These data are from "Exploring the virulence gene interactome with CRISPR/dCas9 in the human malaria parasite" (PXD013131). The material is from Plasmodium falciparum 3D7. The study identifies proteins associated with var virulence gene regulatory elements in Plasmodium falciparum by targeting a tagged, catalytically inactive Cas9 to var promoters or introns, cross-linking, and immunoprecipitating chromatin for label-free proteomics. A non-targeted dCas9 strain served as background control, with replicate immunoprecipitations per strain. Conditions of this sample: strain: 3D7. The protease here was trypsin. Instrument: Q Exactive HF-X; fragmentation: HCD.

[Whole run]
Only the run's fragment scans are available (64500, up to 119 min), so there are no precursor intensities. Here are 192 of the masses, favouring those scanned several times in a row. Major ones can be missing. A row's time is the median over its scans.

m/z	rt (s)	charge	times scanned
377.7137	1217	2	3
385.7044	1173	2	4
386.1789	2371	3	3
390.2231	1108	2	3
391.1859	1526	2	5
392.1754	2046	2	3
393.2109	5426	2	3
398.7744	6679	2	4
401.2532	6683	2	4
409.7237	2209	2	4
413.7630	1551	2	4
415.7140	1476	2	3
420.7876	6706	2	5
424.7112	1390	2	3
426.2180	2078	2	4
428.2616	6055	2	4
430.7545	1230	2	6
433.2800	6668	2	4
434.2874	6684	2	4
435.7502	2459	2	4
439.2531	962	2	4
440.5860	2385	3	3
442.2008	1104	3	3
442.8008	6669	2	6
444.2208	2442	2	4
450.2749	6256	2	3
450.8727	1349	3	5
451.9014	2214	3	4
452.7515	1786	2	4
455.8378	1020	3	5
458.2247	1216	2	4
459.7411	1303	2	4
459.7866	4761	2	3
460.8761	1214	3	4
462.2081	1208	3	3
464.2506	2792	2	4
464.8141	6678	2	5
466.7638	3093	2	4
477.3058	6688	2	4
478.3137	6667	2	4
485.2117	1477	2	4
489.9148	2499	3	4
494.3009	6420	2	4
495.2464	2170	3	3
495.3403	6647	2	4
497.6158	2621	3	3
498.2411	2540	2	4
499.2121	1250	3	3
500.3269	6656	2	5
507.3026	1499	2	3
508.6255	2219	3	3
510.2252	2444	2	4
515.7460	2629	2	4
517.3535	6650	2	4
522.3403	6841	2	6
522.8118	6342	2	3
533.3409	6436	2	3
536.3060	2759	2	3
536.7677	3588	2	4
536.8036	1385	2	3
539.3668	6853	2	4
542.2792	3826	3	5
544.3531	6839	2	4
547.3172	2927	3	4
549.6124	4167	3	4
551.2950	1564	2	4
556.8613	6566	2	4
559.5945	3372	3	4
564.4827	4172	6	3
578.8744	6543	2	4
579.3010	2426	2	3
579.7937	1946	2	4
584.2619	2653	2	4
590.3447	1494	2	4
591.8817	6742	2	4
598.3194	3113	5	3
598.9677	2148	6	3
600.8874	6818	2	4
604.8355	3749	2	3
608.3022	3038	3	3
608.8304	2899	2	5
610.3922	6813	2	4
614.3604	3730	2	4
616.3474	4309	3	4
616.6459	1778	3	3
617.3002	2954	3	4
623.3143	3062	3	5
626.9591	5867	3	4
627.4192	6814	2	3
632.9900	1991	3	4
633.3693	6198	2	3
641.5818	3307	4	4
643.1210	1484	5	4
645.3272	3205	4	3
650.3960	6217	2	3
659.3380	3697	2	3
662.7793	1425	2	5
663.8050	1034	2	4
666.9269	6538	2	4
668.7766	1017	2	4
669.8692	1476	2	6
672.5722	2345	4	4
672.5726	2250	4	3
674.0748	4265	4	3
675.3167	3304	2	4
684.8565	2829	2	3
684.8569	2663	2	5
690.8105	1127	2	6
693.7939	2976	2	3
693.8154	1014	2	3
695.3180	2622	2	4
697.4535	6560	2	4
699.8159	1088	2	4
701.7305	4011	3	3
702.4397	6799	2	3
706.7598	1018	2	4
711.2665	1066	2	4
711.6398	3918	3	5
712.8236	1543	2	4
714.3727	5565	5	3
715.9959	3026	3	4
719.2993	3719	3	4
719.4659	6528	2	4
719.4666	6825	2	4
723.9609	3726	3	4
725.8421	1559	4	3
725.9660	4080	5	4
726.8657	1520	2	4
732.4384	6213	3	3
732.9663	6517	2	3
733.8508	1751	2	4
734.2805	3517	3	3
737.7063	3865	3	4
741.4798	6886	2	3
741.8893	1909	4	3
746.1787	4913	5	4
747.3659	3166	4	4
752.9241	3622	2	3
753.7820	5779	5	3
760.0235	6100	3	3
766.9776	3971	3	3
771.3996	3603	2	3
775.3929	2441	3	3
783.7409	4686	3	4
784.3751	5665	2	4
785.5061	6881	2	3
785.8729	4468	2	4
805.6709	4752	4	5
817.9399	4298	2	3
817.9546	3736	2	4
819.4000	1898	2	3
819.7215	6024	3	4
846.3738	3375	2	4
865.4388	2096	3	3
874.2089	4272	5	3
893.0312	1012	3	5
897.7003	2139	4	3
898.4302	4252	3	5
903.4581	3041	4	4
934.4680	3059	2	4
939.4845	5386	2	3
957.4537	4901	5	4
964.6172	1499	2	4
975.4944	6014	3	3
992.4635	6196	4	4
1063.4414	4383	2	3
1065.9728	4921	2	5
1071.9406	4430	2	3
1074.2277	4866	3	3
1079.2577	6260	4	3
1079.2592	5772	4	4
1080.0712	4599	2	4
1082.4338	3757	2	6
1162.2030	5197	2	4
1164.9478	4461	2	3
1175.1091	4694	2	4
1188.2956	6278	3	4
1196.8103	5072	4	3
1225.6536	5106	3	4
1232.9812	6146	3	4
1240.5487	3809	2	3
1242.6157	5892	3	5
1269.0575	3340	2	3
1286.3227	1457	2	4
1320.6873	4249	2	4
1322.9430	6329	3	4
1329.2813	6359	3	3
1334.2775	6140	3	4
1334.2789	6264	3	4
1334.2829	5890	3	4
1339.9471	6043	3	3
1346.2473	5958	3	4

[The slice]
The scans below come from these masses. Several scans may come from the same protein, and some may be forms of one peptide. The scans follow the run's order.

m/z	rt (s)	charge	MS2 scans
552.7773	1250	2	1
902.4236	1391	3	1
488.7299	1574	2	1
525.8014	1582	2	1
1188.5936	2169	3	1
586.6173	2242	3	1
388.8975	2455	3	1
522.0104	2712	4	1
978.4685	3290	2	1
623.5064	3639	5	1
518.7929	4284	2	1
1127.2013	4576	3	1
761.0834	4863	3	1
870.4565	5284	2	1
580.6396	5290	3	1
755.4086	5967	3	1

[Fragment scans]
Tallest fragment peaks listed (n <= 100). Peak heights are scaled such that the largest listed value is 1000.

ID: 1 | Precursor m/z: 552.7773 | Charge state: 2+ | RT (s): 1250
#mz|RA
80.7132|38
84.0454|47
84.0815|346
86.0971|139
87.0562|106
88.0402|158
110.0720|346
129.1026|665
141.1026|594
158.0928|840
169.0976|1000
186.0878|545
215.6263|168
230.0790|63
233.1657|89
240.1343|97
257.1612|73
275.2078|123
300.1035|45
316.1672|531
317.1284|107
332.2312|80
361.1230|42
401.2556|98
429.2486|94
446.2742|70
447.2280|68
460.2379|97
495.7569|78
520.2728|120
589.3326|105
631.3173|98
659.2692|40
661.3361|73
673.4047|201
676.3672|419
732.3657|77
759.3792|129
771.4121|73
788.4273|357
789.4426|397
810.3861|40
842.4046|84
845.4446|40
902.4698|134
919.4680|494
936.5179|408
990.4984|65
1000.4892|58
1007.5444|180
Ranking:
1. NAMDNLNGKK | 0.99
Protein: Polyadenylate-binding protein (PF3D7_1224300, Q8I5H4)
Assigned peaks:
- a2, 158.09
- y1-H2O, 129.10
- b2, 186.09
- y8, 919.47
- y7, 788.43
- immonium K-NH3, 84.08
- y6, 673.40
- immonium D, 88.04
- immonium L/I, 86.10
- y2, 275.21
- b3, 317.13
- a1, 87.06
- y8++, 460.24
- y4-NH3, 429.25
- y3, 332.23
- y9++, 495.76
- y4, 446.27
- y9, 990.50
- b3-NH3, 300.10

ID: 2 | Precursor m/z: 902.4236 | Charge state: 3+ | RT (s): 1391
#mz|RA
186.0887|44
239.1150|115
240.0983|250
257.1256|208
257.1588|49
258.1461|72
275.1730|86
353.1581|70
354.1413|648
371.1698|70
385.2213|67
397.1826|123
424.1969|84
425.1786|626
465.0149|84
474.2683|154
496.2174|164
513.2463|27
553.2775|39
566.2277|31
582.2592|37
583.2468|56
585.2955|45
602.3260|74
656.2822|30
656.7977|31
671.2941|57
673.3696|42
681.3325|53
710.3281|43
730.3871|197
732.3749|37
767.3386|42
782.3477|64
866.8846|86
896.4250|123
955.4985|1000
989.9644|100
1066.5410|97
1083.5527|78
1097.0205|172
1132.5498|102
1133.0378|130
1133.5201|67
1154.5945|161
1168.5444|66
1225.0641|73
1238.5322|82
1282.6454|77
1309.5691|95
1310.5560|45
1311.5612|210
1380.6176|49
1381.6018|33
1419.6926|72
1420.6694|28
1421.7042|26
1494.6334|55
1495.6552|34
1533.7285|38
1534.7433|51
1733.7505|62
Ranking:
1. QQNAASQANQMNHQAQPQGAQAQQK | 0.99
Protein: Polyadenylate-binding protein (PF3D7_1224300, Q8I5H4)
Assigned peaks:
- y9, 955.50
- b3-NH3, 354.14
- b4-NH3, 425.18
- b2-NH3, 240.10
- b2, 257.13
- y7, 730.39
- y20++, 1097.02
- b5-NH3, 496.22
- y11, 1154.59
- y4, 474.27
- parent-H2O+++, 896.43
- b2-H2O, 239.12
- y21++, 1132.55
- y10-NH3, 1066.54
- b16-H2O++, 866.88
- y2, 275.17
- b4-H2O, 424.20
- y10, 1083.55
- y12, 1282.65
- y5, 602.33
- y23++, 1225.06
- y13, 1419.69
- y2-NH3, 258.15
- b3, 371.17
- b3-H2O, 353.16
- y3-H2O, 385.22
- b8-NH3, 782.35
- b16-NH3, 1733.75
- b6-NH3, 583.25
- y14 13C, 1534.74
- y5-NH3, 585.30
- internal-NA, 186.09
- b7-H2O, 710.33
- y6, 673.37
- b14-H2O++, 767.34
- internal-PQGAQA, 553.28
- y14, 1533.73
- b6-H2O, 582.26
- b5, 513.25

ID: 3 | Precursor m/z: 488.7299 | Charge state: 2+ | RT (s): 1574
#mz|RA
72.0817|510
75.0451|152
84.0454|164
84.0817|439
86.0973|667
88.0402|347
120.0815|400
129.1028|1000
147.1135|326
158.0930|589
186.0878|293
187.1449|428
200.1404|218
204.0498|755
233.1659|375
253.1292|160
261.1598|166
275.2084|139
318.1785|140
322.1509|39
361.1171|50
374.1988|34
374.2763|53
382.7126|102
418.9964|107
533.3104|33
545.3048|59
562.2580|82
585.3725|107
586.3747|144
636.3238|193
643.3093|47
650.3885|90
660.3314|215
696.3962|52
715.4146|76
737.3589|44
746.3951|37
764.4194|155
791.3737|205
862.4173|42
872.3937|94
Compared with scan 1, this peptide measures about 128.09 Da lighter. Recurring here: that scan's b2. Moved by the same mass: that scan's y2 to 147.11 (y1 here), y4 to 318.18 (y3 here), y6 to 545.30 (y5 here), y7 to 660.33 (y6 here), y8 to 791.37 (y7 here).
Ranking:
1. NAMDNLNGK | 0.99
Protein: Polyadenylate-binding protein (PF3D7_1224300, Q8I5H4)
Assigned peaks:
- y1-H2O, 129.10
- immonium L/I, 86.10
- a2, 158.09
- immonium K-NH3, 84.08
- immonium D, 88.04
- y1, 147.11
- b2, 186.09
- y6, 660.33
- y7, 791.37
- y3, 318.18
- y5, 545.30
- internal-MDN, 361.12
- y6-NH3, 643.31
- y8, 862.42

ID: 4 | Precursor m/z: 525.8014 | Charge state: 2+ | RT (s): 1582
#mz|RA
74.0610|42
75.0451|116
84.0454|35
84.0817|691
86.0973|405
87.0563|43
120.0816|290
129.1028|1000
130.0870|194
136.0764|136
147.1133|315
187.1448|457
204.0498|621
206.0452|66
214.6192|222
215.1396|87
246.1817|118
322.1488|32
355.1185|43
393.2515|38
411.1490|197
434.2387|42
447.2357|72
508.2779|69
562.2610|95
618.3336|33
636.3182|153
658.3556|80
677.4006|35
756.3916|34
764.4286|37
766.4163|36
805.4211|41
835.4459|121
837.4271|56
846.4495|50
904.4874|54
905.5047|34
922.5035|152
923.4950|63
Ranking:
1. KSGTGNIFVK | 0.99
Protein: Polyadenylate-binding protein (PF3D7_1224300, Q8I5H4)
Assigned peaks:
- y1-H2O, 129.10
- immonium K-NH3, 84.08
- immonium L/I, 86.10
- y1, 147.11
- immonium F, 120.08
- y1-NH3, 130.09
- y9, 922.50
- y2, 246.18
- b7, 658.36
- b9, 904.49
- immonium N, 87.06
- immonium T, 74.06
- b8, 805.42
- y3, 393.25
- y6, 677.40

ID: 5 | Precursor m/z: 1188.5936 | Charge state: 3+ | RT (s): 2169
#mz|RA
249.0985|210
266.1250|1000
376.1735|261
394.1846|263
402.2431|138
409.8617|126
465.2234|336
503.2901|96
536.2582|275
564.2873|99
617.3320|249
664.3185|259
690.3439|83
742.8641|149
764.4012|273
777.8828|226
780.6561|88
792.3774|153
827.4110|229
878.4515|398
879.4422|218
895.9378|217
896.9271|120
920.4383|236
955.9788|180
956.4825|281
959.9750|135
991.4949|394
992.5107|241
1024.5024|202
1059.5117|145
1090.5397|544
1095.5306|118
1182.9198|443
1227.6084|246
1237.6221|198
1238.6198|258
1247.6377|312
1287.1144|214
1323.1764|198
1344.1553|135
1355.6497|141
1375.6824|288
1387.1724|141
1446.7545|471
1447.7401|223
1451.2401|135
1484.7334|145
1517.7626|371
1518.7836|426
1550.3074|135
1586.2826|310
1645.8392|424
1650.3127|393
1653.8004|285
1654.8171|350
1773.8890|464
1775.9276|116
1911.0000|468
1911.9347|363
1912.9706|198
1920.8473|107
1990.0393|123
Ranking:
1. HQQAAQQQAVHQQAVHQQAAQQQLNFNTNLR | 0.99
Protein: Polyadenylate-binding protein (PF3D7_1224300, Q8I5H4)
Assigned peaks:
- b2, 266.13
- b10, 1090.54
- y12, 1446.75
- y15, 1773.89
- parent-NH3+++, 1182.92
- y14, 1645.84
- y7, 878.45
- y13, 1517.76
- b15 13C, 1654.82
- b4, 465.22
- y10, 1247.64
- y11, 1375.68
- b15, 1653.80
- y16++ 13C, 956.48
- b5, 536.26
- y6, 764.40
- b3, 394.18
- b3-H2O, 376.17
- b6, 664.32
- y5, 617.33
- b11, 1227.61
- b8, 920.44
- b15++, 827.41
- b14++, 777.88
- b16++, 895.94
- b23++, 1287.11
- b2-NH3, 249.10
- y21++, 1237.62
- y16++, 955.98
- b7, 792.38
- b19++, 1059.51
- b12, 1355.65
- y3, 402.24
- b17++, 959.98
- y27++, 1550.31
- y4, 503.29

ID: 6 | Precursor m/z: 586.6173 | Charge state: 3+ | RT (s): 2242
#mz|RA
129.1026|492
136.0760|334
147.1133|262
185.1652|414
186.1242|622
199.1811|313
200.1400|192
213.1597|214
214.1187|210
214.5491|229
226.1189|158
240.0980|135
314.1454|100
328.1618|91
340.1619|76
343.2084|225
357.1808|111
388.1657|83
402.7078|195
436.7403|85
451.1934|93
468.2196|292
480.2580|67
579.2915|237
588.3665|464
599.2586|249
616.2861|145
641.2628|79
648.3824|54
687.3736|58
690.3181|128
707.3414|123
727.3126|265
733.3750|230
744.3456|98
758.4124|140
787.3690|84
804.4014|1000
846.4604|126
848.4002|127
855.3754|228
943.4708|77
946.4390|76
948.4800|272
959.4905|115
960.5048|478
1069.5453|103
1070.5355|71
Ranking:
1. NPQQMQQVPQGNNFK | 0.99
Protein: Polyadenylate-binding protein (PF3D7_1224300, Q8I5H4)
Assigned peaks:
- y7, 804.40
- y1-H2O, 129.10
- b4, 468.22
- b6, 727.31
- y1, 147.11
- b5, 599.26
- y5, 579.29
- b7, 855.38
- y7++, 402.71
- y6-NH3, 690.32
- y6, 707.34
- b4-NH3, 451.19
- y7-NH3, 787.37
- internal-QQM, 388.17
- b3, 340.16

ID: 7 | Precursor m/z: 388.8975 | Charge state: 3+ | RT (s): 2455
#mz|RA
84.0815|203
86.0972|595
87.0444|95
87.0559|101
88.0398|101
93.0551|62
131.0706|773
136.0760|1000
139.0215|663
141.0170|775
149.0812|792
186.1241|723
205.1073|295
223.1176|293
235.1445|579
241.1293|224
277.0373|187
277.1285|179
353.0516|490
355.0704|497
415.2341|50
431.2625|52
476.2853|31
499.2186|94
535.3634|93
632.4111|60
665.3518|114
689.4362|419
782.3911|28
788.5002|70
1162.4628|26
Ranking:
1. NVYVGPFIKK | 0.99
Protein: Polyadenylate-binding protein (PF3D7_1224300, Q8I5H4)
Assigned peaks:
- immonium Y, 136.08
- a2, 186.12
- immonium L/I, 86.10
- y6, 689.44
- immonium K-NH3, 84.08
- a1, 87.06
- y4, 535.36
- y7, 788.50
- y5, 632.41
- internal-GPFI, 415.23
- y8++, 476.29

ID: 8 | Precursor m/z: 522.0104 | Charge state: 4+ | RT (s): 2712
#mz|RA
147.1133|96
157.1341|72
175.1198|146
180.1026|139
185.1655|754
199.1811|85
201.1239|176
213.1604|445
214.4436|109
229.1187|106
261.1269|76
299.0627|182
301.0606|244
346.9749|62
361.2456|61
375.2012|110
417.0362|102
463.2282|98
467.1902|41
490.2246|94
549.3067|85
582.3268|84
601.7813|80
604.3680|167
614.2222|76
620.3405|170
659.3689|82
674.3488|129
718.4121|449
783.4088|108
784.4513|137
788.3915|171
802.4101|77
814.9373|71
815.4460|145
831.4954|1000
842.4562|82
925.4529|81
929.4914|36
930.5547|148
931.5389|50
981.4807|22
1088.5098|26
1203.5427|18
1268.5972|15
Ranking:
1. KSLGYAYVNYHNLADAER via the M+1 peak | 0.99
Protein: Polyadenylate-binding protein (PF3D7_1224300, Q8I5H4)
Assigned peaks:
- y7, 788.39
- b6, 620.34
- y1, 175.12
- y6, 674.35
- y3, 375.20
- b7, 783.41
- y8++, 463.23
- y4, 490.22
- b5, 549.31
- y8, 925.45
- y10++, 601.78
- y9, 1088.51

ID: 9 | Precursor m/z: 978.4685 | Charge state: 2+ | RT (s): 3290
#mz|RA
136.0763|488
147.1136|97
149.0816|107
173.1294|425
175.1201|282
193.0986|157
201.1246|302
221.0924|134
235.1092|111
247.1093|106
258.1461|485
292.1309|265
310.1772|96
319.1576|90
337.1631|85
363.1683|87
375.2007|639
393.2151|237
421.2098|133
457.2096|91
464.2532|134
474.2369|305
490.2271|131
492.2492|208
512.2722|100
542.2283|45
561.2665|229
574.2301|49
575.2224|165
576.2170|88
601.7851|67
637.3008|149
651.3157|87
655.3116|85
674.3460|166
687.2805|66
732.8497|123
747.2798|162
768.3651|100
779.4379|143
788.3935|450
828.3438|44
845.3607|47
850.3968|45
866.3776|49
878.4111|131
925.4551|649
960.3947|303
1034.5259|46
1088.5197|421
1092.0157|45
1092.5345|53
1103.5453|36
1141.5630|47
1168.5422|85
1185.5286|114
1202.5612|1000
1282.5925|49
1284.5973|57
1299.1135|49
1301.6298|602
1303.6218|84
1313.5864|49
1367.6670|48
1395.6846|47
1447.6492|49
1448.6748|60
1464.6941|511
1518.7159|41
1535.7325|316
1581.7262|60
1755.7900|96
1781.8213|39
Ranking:
1. SLGYAYVNYHNLADAER | 0.99
Protein: Polyadenylate-binding protein (PF3D7_1224300, Q8I5H4)
Assigned peaks:
- y10, 1202.56
- y8, 925.46
- y3, 375.20
- y11, 1301.63
- y12, 1464.69
- immonium Y, 136.08
- b3, 258.15
- y7, 788.39
- a2, 173.13
- y9, 1088.52
- y13, 1535.73
- b5-H2O, 474.24
- b2, 201.12
- y1, 175.12
- internal-GYA, 292.13
- a4, 393.22
- y5, 561.27
- b5, 492.25
- y6, 674.35
- internal-GY-CO, 193.10
- b6-H2O, 637.30
- a5, 464.25
- internal-GY, 221.09
- b4, 421.21
- y15++, 878.41
- y4, 490.23
- y12++, 732.85
- y10-NH3, 1185.53
- internal-YA, 235.11
- y13++, 768.37
- y11++, 651.32
- b6, 655.31
- b10, 1168.54
- y10++, 601.79
- b14, 1581.73
- y11-NH3, 1284.60
- b11, 1282.59
- b12, 1395.68
- y13-NH3, 1518.72
- b16, 1781.82

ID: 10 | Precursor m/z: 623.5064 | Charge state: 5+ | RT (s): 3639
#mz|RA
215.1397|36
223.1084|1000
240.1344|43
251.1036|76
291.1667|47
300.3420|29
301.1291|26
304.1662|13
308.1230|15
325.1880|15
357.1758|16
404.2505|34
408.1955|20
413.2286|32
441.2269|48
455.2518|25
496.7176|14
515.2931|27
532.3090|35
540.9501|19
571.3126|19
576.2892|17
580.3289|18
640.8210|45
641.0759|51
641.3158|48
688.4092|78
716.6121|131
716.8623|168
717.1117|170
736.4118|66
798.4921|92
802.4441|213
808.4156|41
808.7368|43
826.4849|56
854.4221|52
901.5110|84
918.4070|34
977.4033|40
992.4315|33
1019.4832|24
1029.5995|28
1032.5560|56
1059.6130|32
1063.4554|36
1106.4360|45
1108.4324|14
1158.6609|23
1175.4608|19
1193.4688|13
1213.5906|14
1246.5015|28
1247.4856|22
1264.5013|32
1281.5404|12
Ranking:
1. SYGFVHYEDEESAKEAIEKVNGVQLGSK | 0.90
Protein: Polyadenylate-binding protein (PF3D7_1224300, Q8I5H4)
Assigned peaks:
- a2, 223.11
- y8, 802.44
- y9, 901.51
- y7, 688.41
- b2, 251.10
- y14++, 736.41
- internal-GFVH, 441.23
- y3, 291.17
- y5, 532.31
- y4, 404.25
- y10, 1029.60
- internal-HY, 301.13
- y11, 1158.66
- y11-NH3++, 571.31
- b3, 308.12
- internal-GFV, 304.17

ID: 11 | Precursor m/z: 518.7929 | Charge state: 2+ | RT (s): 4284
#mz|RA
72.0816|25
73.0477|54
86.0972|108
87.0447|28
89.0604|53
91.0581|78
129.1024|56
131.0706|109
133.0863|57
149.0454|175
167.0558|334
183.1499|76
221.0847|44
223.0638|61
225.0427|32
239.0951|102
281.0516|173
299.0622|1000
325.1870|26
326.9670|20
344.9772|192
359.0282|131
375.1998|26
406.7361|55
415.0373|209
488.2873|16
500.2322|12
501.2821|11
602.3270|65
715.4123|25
Ranking:
1. [-17.0265]-QLPLNINNK | 0.90
Protein: Polyadenylate-binding protein (PF3D7_1224300, Q8I5H4)
Assigned peaks:
- immonium L/I, 86.10
- y5, 602.33
- y1-H2O, 129.10
- y7++, 406.74
- y3, 375.20
- y6, 715.41
- y4, 488.29

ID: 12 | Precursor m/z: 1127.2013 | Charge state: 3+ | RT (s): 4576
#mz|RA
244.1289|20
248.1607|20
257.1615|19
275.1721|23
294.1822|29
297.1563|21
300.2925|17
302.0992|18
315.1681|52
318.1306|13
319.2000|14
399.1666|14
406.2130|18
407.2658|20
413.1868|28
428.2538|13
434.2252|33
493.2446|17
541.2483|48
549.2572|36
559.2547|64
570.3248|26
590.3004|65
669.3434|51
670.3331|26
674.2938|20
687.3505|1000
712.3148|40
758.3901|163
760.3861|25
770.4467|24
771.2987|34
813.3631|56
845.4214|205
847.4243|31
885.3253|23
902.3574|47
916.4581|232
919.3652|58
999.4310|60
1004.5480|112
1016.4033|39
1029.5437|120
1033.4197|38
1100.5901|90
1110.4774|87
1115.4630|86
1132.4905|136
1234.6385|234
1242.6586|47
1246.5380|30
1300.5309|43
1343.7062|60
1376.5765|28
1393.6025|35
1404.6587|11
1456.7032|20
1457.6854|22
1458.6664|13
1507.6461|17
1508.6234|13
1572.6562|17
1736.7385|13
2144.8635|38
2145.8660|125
Ranking:
1. VNTMNNNMNVNFNNNSTLTAAALASAPPSMQK | 0.99
Protein: Polyadenylate-binding protein (PF3D7_1224300, Q8I5H4)
Assigned peaks:
- y6, 687.35
- y9, 916.46
- y8, 845.42
- y7, 758.39
- b10, 1132.49
- y10, 1029.54
- y11, 1100.59
- b10-NH3, 1115.46
- y5, 590.30
- y14, 1343.71
- b3, 315.17
- y6-H2O, 669.34
- internal-PPSMQ, 541.25
- b8-NH3, 902.36
- y13, 1242.66
- b9-NH3, 1016.40
- b9, 1033.42
- b12, 1393.60
- b11, 1246.54
- b12-NH3, 1376.58
- internal-PPSM, 413.19
- y2, 275.17
- b3-H2O, 297.16
- internal-TAA, 244.13
- b6, 674.29
- y2-H2O, 257.16
- y3, 406.21
- y4, 493.24
- b13, 1507.65

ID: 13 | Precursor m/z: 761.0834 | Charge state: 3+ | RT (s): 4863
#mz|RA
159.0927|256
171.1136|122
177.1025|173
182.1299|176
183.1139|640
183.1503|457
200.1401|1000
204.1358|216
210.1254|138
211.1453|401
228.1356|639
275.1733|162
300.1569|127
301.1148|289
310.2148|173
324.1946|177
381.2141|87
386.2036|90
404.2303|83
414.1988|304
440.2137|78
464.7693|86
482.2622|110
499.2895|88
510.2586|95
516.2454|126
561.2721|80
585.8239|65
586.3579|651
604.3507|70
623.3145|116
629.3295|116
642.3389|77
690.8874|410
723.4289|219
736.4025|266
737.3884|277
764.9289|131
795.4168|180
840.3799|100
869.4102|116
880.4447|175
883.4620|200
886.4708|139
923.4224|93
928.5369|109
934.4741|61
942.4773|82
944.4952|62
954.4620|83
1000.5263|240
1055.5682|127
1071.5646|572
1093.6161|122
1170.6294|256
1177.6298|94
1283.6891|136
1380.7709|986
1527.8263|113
Ranking:
1. QVLGENLFPLVANYHPTLAGK | 0.99
Protein: Polyadenylate-binding protein (PF3D7_1224300, Q8I5H4)
Assigned peaks:
- a2, 200.14
- y13, 1380.77
- y6, 586.36
- b2, 228.14
- y10, 1071.56
- internal-PL-CO, 183.15
- y13++, 690.89
- internal-PL, 211.15
- internal-LGEN, 414.20
- internal-GEN, 301.11
- b7-NH3, 737.39
- b7-H2O, 736.40
- y11, 1170.63
- y9, 1000.53
- y7, 723.43
- y2, 204.14
- b8-H2O, 883.46
- b3-NH3, 324.19
- internal-PLV, 310.21
- y3, 275.17
- y8, 886.47
- b2-H2O, 210.13
- internal-LGE, 300.16
- b10-H2O, 1093.62
- internal-LG, 171.11
- b6-H2O, 623.31
- y14, 1527.83
- b5-NH3, 510.26
- b4-NH3, 381.21
- y11++, 585.82

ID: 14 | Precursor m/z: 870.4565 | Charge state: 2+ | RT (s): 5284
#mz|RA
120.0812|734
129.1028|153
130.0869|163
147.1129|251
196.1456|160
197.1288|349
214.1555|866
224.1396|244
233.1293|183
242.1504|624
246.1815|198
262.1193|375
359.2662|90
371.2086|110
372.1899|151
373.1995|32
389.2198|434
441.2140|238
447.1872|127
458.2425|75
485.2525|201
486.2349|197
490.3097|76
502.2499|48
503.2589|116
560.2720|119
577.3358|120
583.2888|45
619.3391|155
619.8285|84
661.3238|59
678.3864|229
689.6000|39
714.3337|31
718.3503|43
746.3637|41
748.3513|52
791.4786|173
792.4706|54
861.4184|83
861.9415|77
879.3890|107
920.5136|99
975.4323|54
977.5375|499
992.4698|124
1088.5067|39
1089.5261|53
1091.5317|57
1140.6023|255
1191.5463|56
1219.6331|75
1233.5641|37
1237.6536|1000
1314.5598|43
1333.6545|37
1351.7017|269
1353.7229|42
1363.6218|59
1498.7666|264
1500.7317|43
Ranking:
1. QLFNPYGEITSMIVK | 0.99
Protein: Polyadenylate-binding protein (PF3D7_1224300, Q8I5H4)
Assigned peaks:
- y11, 1237.65
- a2, 214.16
- immonium F, 120.08
- b2, 242.15
- y9, 977.54
- b3, 389.22
- internal-FN, 262.12
- y12, 1351.70
- y13, 1498.77
- y10, 1140.60
- y1, 147.11
- b2-H2O, 224.14
- y6, 678.39
- b4-H2O, 485.25
- y2, 246.18
- b4-NH3, 486.23
- y7, 791.48
- y1-NH3, 130.09
- y1-H2O, 129.10
- b3-NH3, 372.19
- internal-PYGE, 447.19
- y5, 577.34
- internal-PYGEI, 560.27
- b4, 503.26
- b3-H2O, 371.21
- y8, 920.51
- y3, 359.27
- parent-NH3++, 861.94
- y4, 490.31
- y11-H2O, 1219.63
- internal-PYGEIT, 661.32
- b5-NH3, 583.29

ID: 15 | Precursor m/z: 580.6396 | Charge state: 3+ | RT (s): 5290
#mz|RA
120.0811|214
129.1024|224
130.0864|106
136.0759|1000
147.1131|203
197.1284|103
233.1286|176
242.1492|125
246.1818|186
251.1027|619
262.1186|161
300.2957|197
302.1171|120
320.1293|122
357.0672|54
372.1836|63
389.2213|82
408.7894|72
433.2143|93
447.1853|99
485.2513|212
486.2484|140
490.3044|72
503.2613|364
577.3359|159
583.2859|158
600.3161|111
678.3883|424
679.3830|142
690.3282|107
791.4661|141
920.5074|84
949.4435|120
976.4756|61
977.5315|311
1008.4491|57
The same neutral mass as scan 14, at another charge and at about the same time. The peaks in common include scan 14's y1, y2, y4, y5, y6, y7, y8 and y9.
Ranking:
1. QLFNPYGEITSMIVK | 0.99
Protein: Polyadenylate-binding protein (PF3D7_1224300, Q8I5H4)
Assigned peaks:
- immonium Y, 136.08
- y6, 678.39
- b4, 503.26
- y9, 977.53
- y1-H2O, 129.10
- immonium F, 120.08
- b4-H2O, 485.25
- y1, 147.11
- y2, 246.18
- internal-FN, 262.12
- y5, 577.34
- b5-NH3, 583.29
- y7, 791.47
- b2, 242.15
- internal-TSM, 320.13
- internal-TSM-H2O, 302.12
- b8, 949.44
- b5, 600.32
- y1-NH3, 130.09
- internal-PYGE, 447.19
- internal-ITSM, 433.21
- y8, 920.51
- b3, 389.22
- y4, 490.30

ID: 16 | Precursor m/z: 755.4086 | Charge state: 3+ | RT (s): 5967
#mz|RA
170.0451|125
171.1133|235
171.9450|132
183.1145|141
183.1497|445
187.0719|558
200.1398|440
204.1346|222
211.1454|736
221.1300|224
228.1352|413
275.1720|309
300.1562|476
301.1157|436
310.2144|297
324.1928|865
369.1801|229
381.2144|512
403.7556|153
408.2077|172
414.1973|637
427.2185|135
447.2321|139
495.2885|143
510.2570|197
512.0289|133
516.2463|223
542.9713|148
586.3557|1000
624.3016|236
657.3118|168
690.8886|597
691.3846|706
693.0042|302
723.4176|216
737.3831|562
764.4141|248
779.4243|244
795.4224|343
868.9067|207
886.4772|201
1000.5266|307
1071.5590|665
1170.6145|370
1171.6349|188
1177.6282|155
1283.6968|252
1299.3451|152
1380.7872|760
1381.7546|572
Relative to scan 13, the neutral mass is about 17.02 Da lighter. Shared peaks include that scan's y3, y6, y7, y8, y9, y10, y11 and y13++.
Ranking:
1. [-17.0265]-QVLGENLFPLVANYHPTLAGK | 0.99
Protein: Polyadenylate-binding protein (PF3D7_1224300, Q8I5H4)
Assigned peaks:
- y6, 586.36
- b3, 324.19
- internal-PL, 211.15
- y13++ 13C, 691.38
- y10, 1071.56
- internal-LGEN, 414.20
- y13++, 690.89
- b7, 737.38
- internal-GE, 187.07
- b4, 381.21
- internal-LGE, 300.16
- internal-PL-CO, 183.15
- internal-NL-CO, 200.14
- internal-GEN, 301.12
- internal-NL, 228.14
- y11, 1170.61
- y3, 275.17
- y9, 1000.53
- internal-PLV, 310.21
- y12, 1283.70
- y14++, 764.41
- b6, 624.30
- internal-LG, 171.11
- y2, 204.13
- y7, 723.42
- y8, 886.48
- b5, 510.26
- a2, 183.11

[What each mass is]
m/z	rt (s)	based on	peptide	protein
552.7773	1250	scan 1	NAMDNLNGKK	Polyadenylate-binding protein (Q8I5H4)
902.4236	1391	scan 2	QQNAASQANQMNHQAQPQGAQAQQK	Polyadenylate-binding protein (Q8I5H4)
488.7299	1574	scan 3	NAMDNLNGK	Polyadenylate-binding protein (Q8I5H4)
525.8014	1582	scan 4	KSGTGNIFVK	Polyadenylate-binding protein (Q8I5H4)
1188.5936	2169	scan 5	HQQAAQQQAVHQQAVHQQAAQQQLNFNTNLR	Polyadenylate-binding protein (Q8I5H4)
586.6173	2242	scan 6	NPQQMQQVPQGNNFK	Polyadenylate-binding protein (Q8I5H4)
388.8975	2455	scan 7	NVYVGPFIKK	Polyadenylate-binding protein (Q8I5H4)
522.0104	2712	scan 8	KSLGYAYVNYHNLADAER via the M+1 peak	Polyadenylate-binding protein (Q8I5H4)
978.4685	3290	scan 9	SLGYAYVNYHNLADAER	Polyadenylate-binding protein (Q8I5H4)
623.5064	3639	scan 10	SYGFVHYEDEESAKEAIEKVNGVQLGSK	Polyadenylate-binding protein (Q8I5H4)
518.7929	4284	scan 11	[-17.0265]-QLPLNINNK	Polyadenylate-binding protein (Q8I5H4)
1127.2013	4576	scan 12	VNTMNNNMNVNFNNNSTLTAAALASAPPSMQK	Polyadenylate-binding protein (Q8I5H4)
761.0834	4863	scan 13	QVLGENLFPLVANYHPTLAGK	Polyadenylate-binding protein (Q8I5H4)
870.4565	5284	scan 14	QLFNPYGEITSMIVK	Polyadenylate-binding protein (Q8I5H4)
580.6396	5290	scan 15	QLFNPYGEITSMIVK	Polyadenylate-binding protein (Q8I5H4)
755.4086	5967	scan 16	[-17.0265]-QVLGENLFPLVANYHPTLAGK	Polyadenylate-binding protein (Q8I5H4)

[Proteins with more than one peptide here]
- Scans 1, 2, 3, 4, 5, 6, 7, 8, 9, 10, 11, 12, 13, 14, 15 and 16: 14 peptides of Polyadenylate-binding protein (PF3D7_1224300, Q8I5H4). These scans cover residues 55-72, 100-109, 145-182, 211-225, 246-255, 593-623, 718-766 and 785-837 of its 875 residues.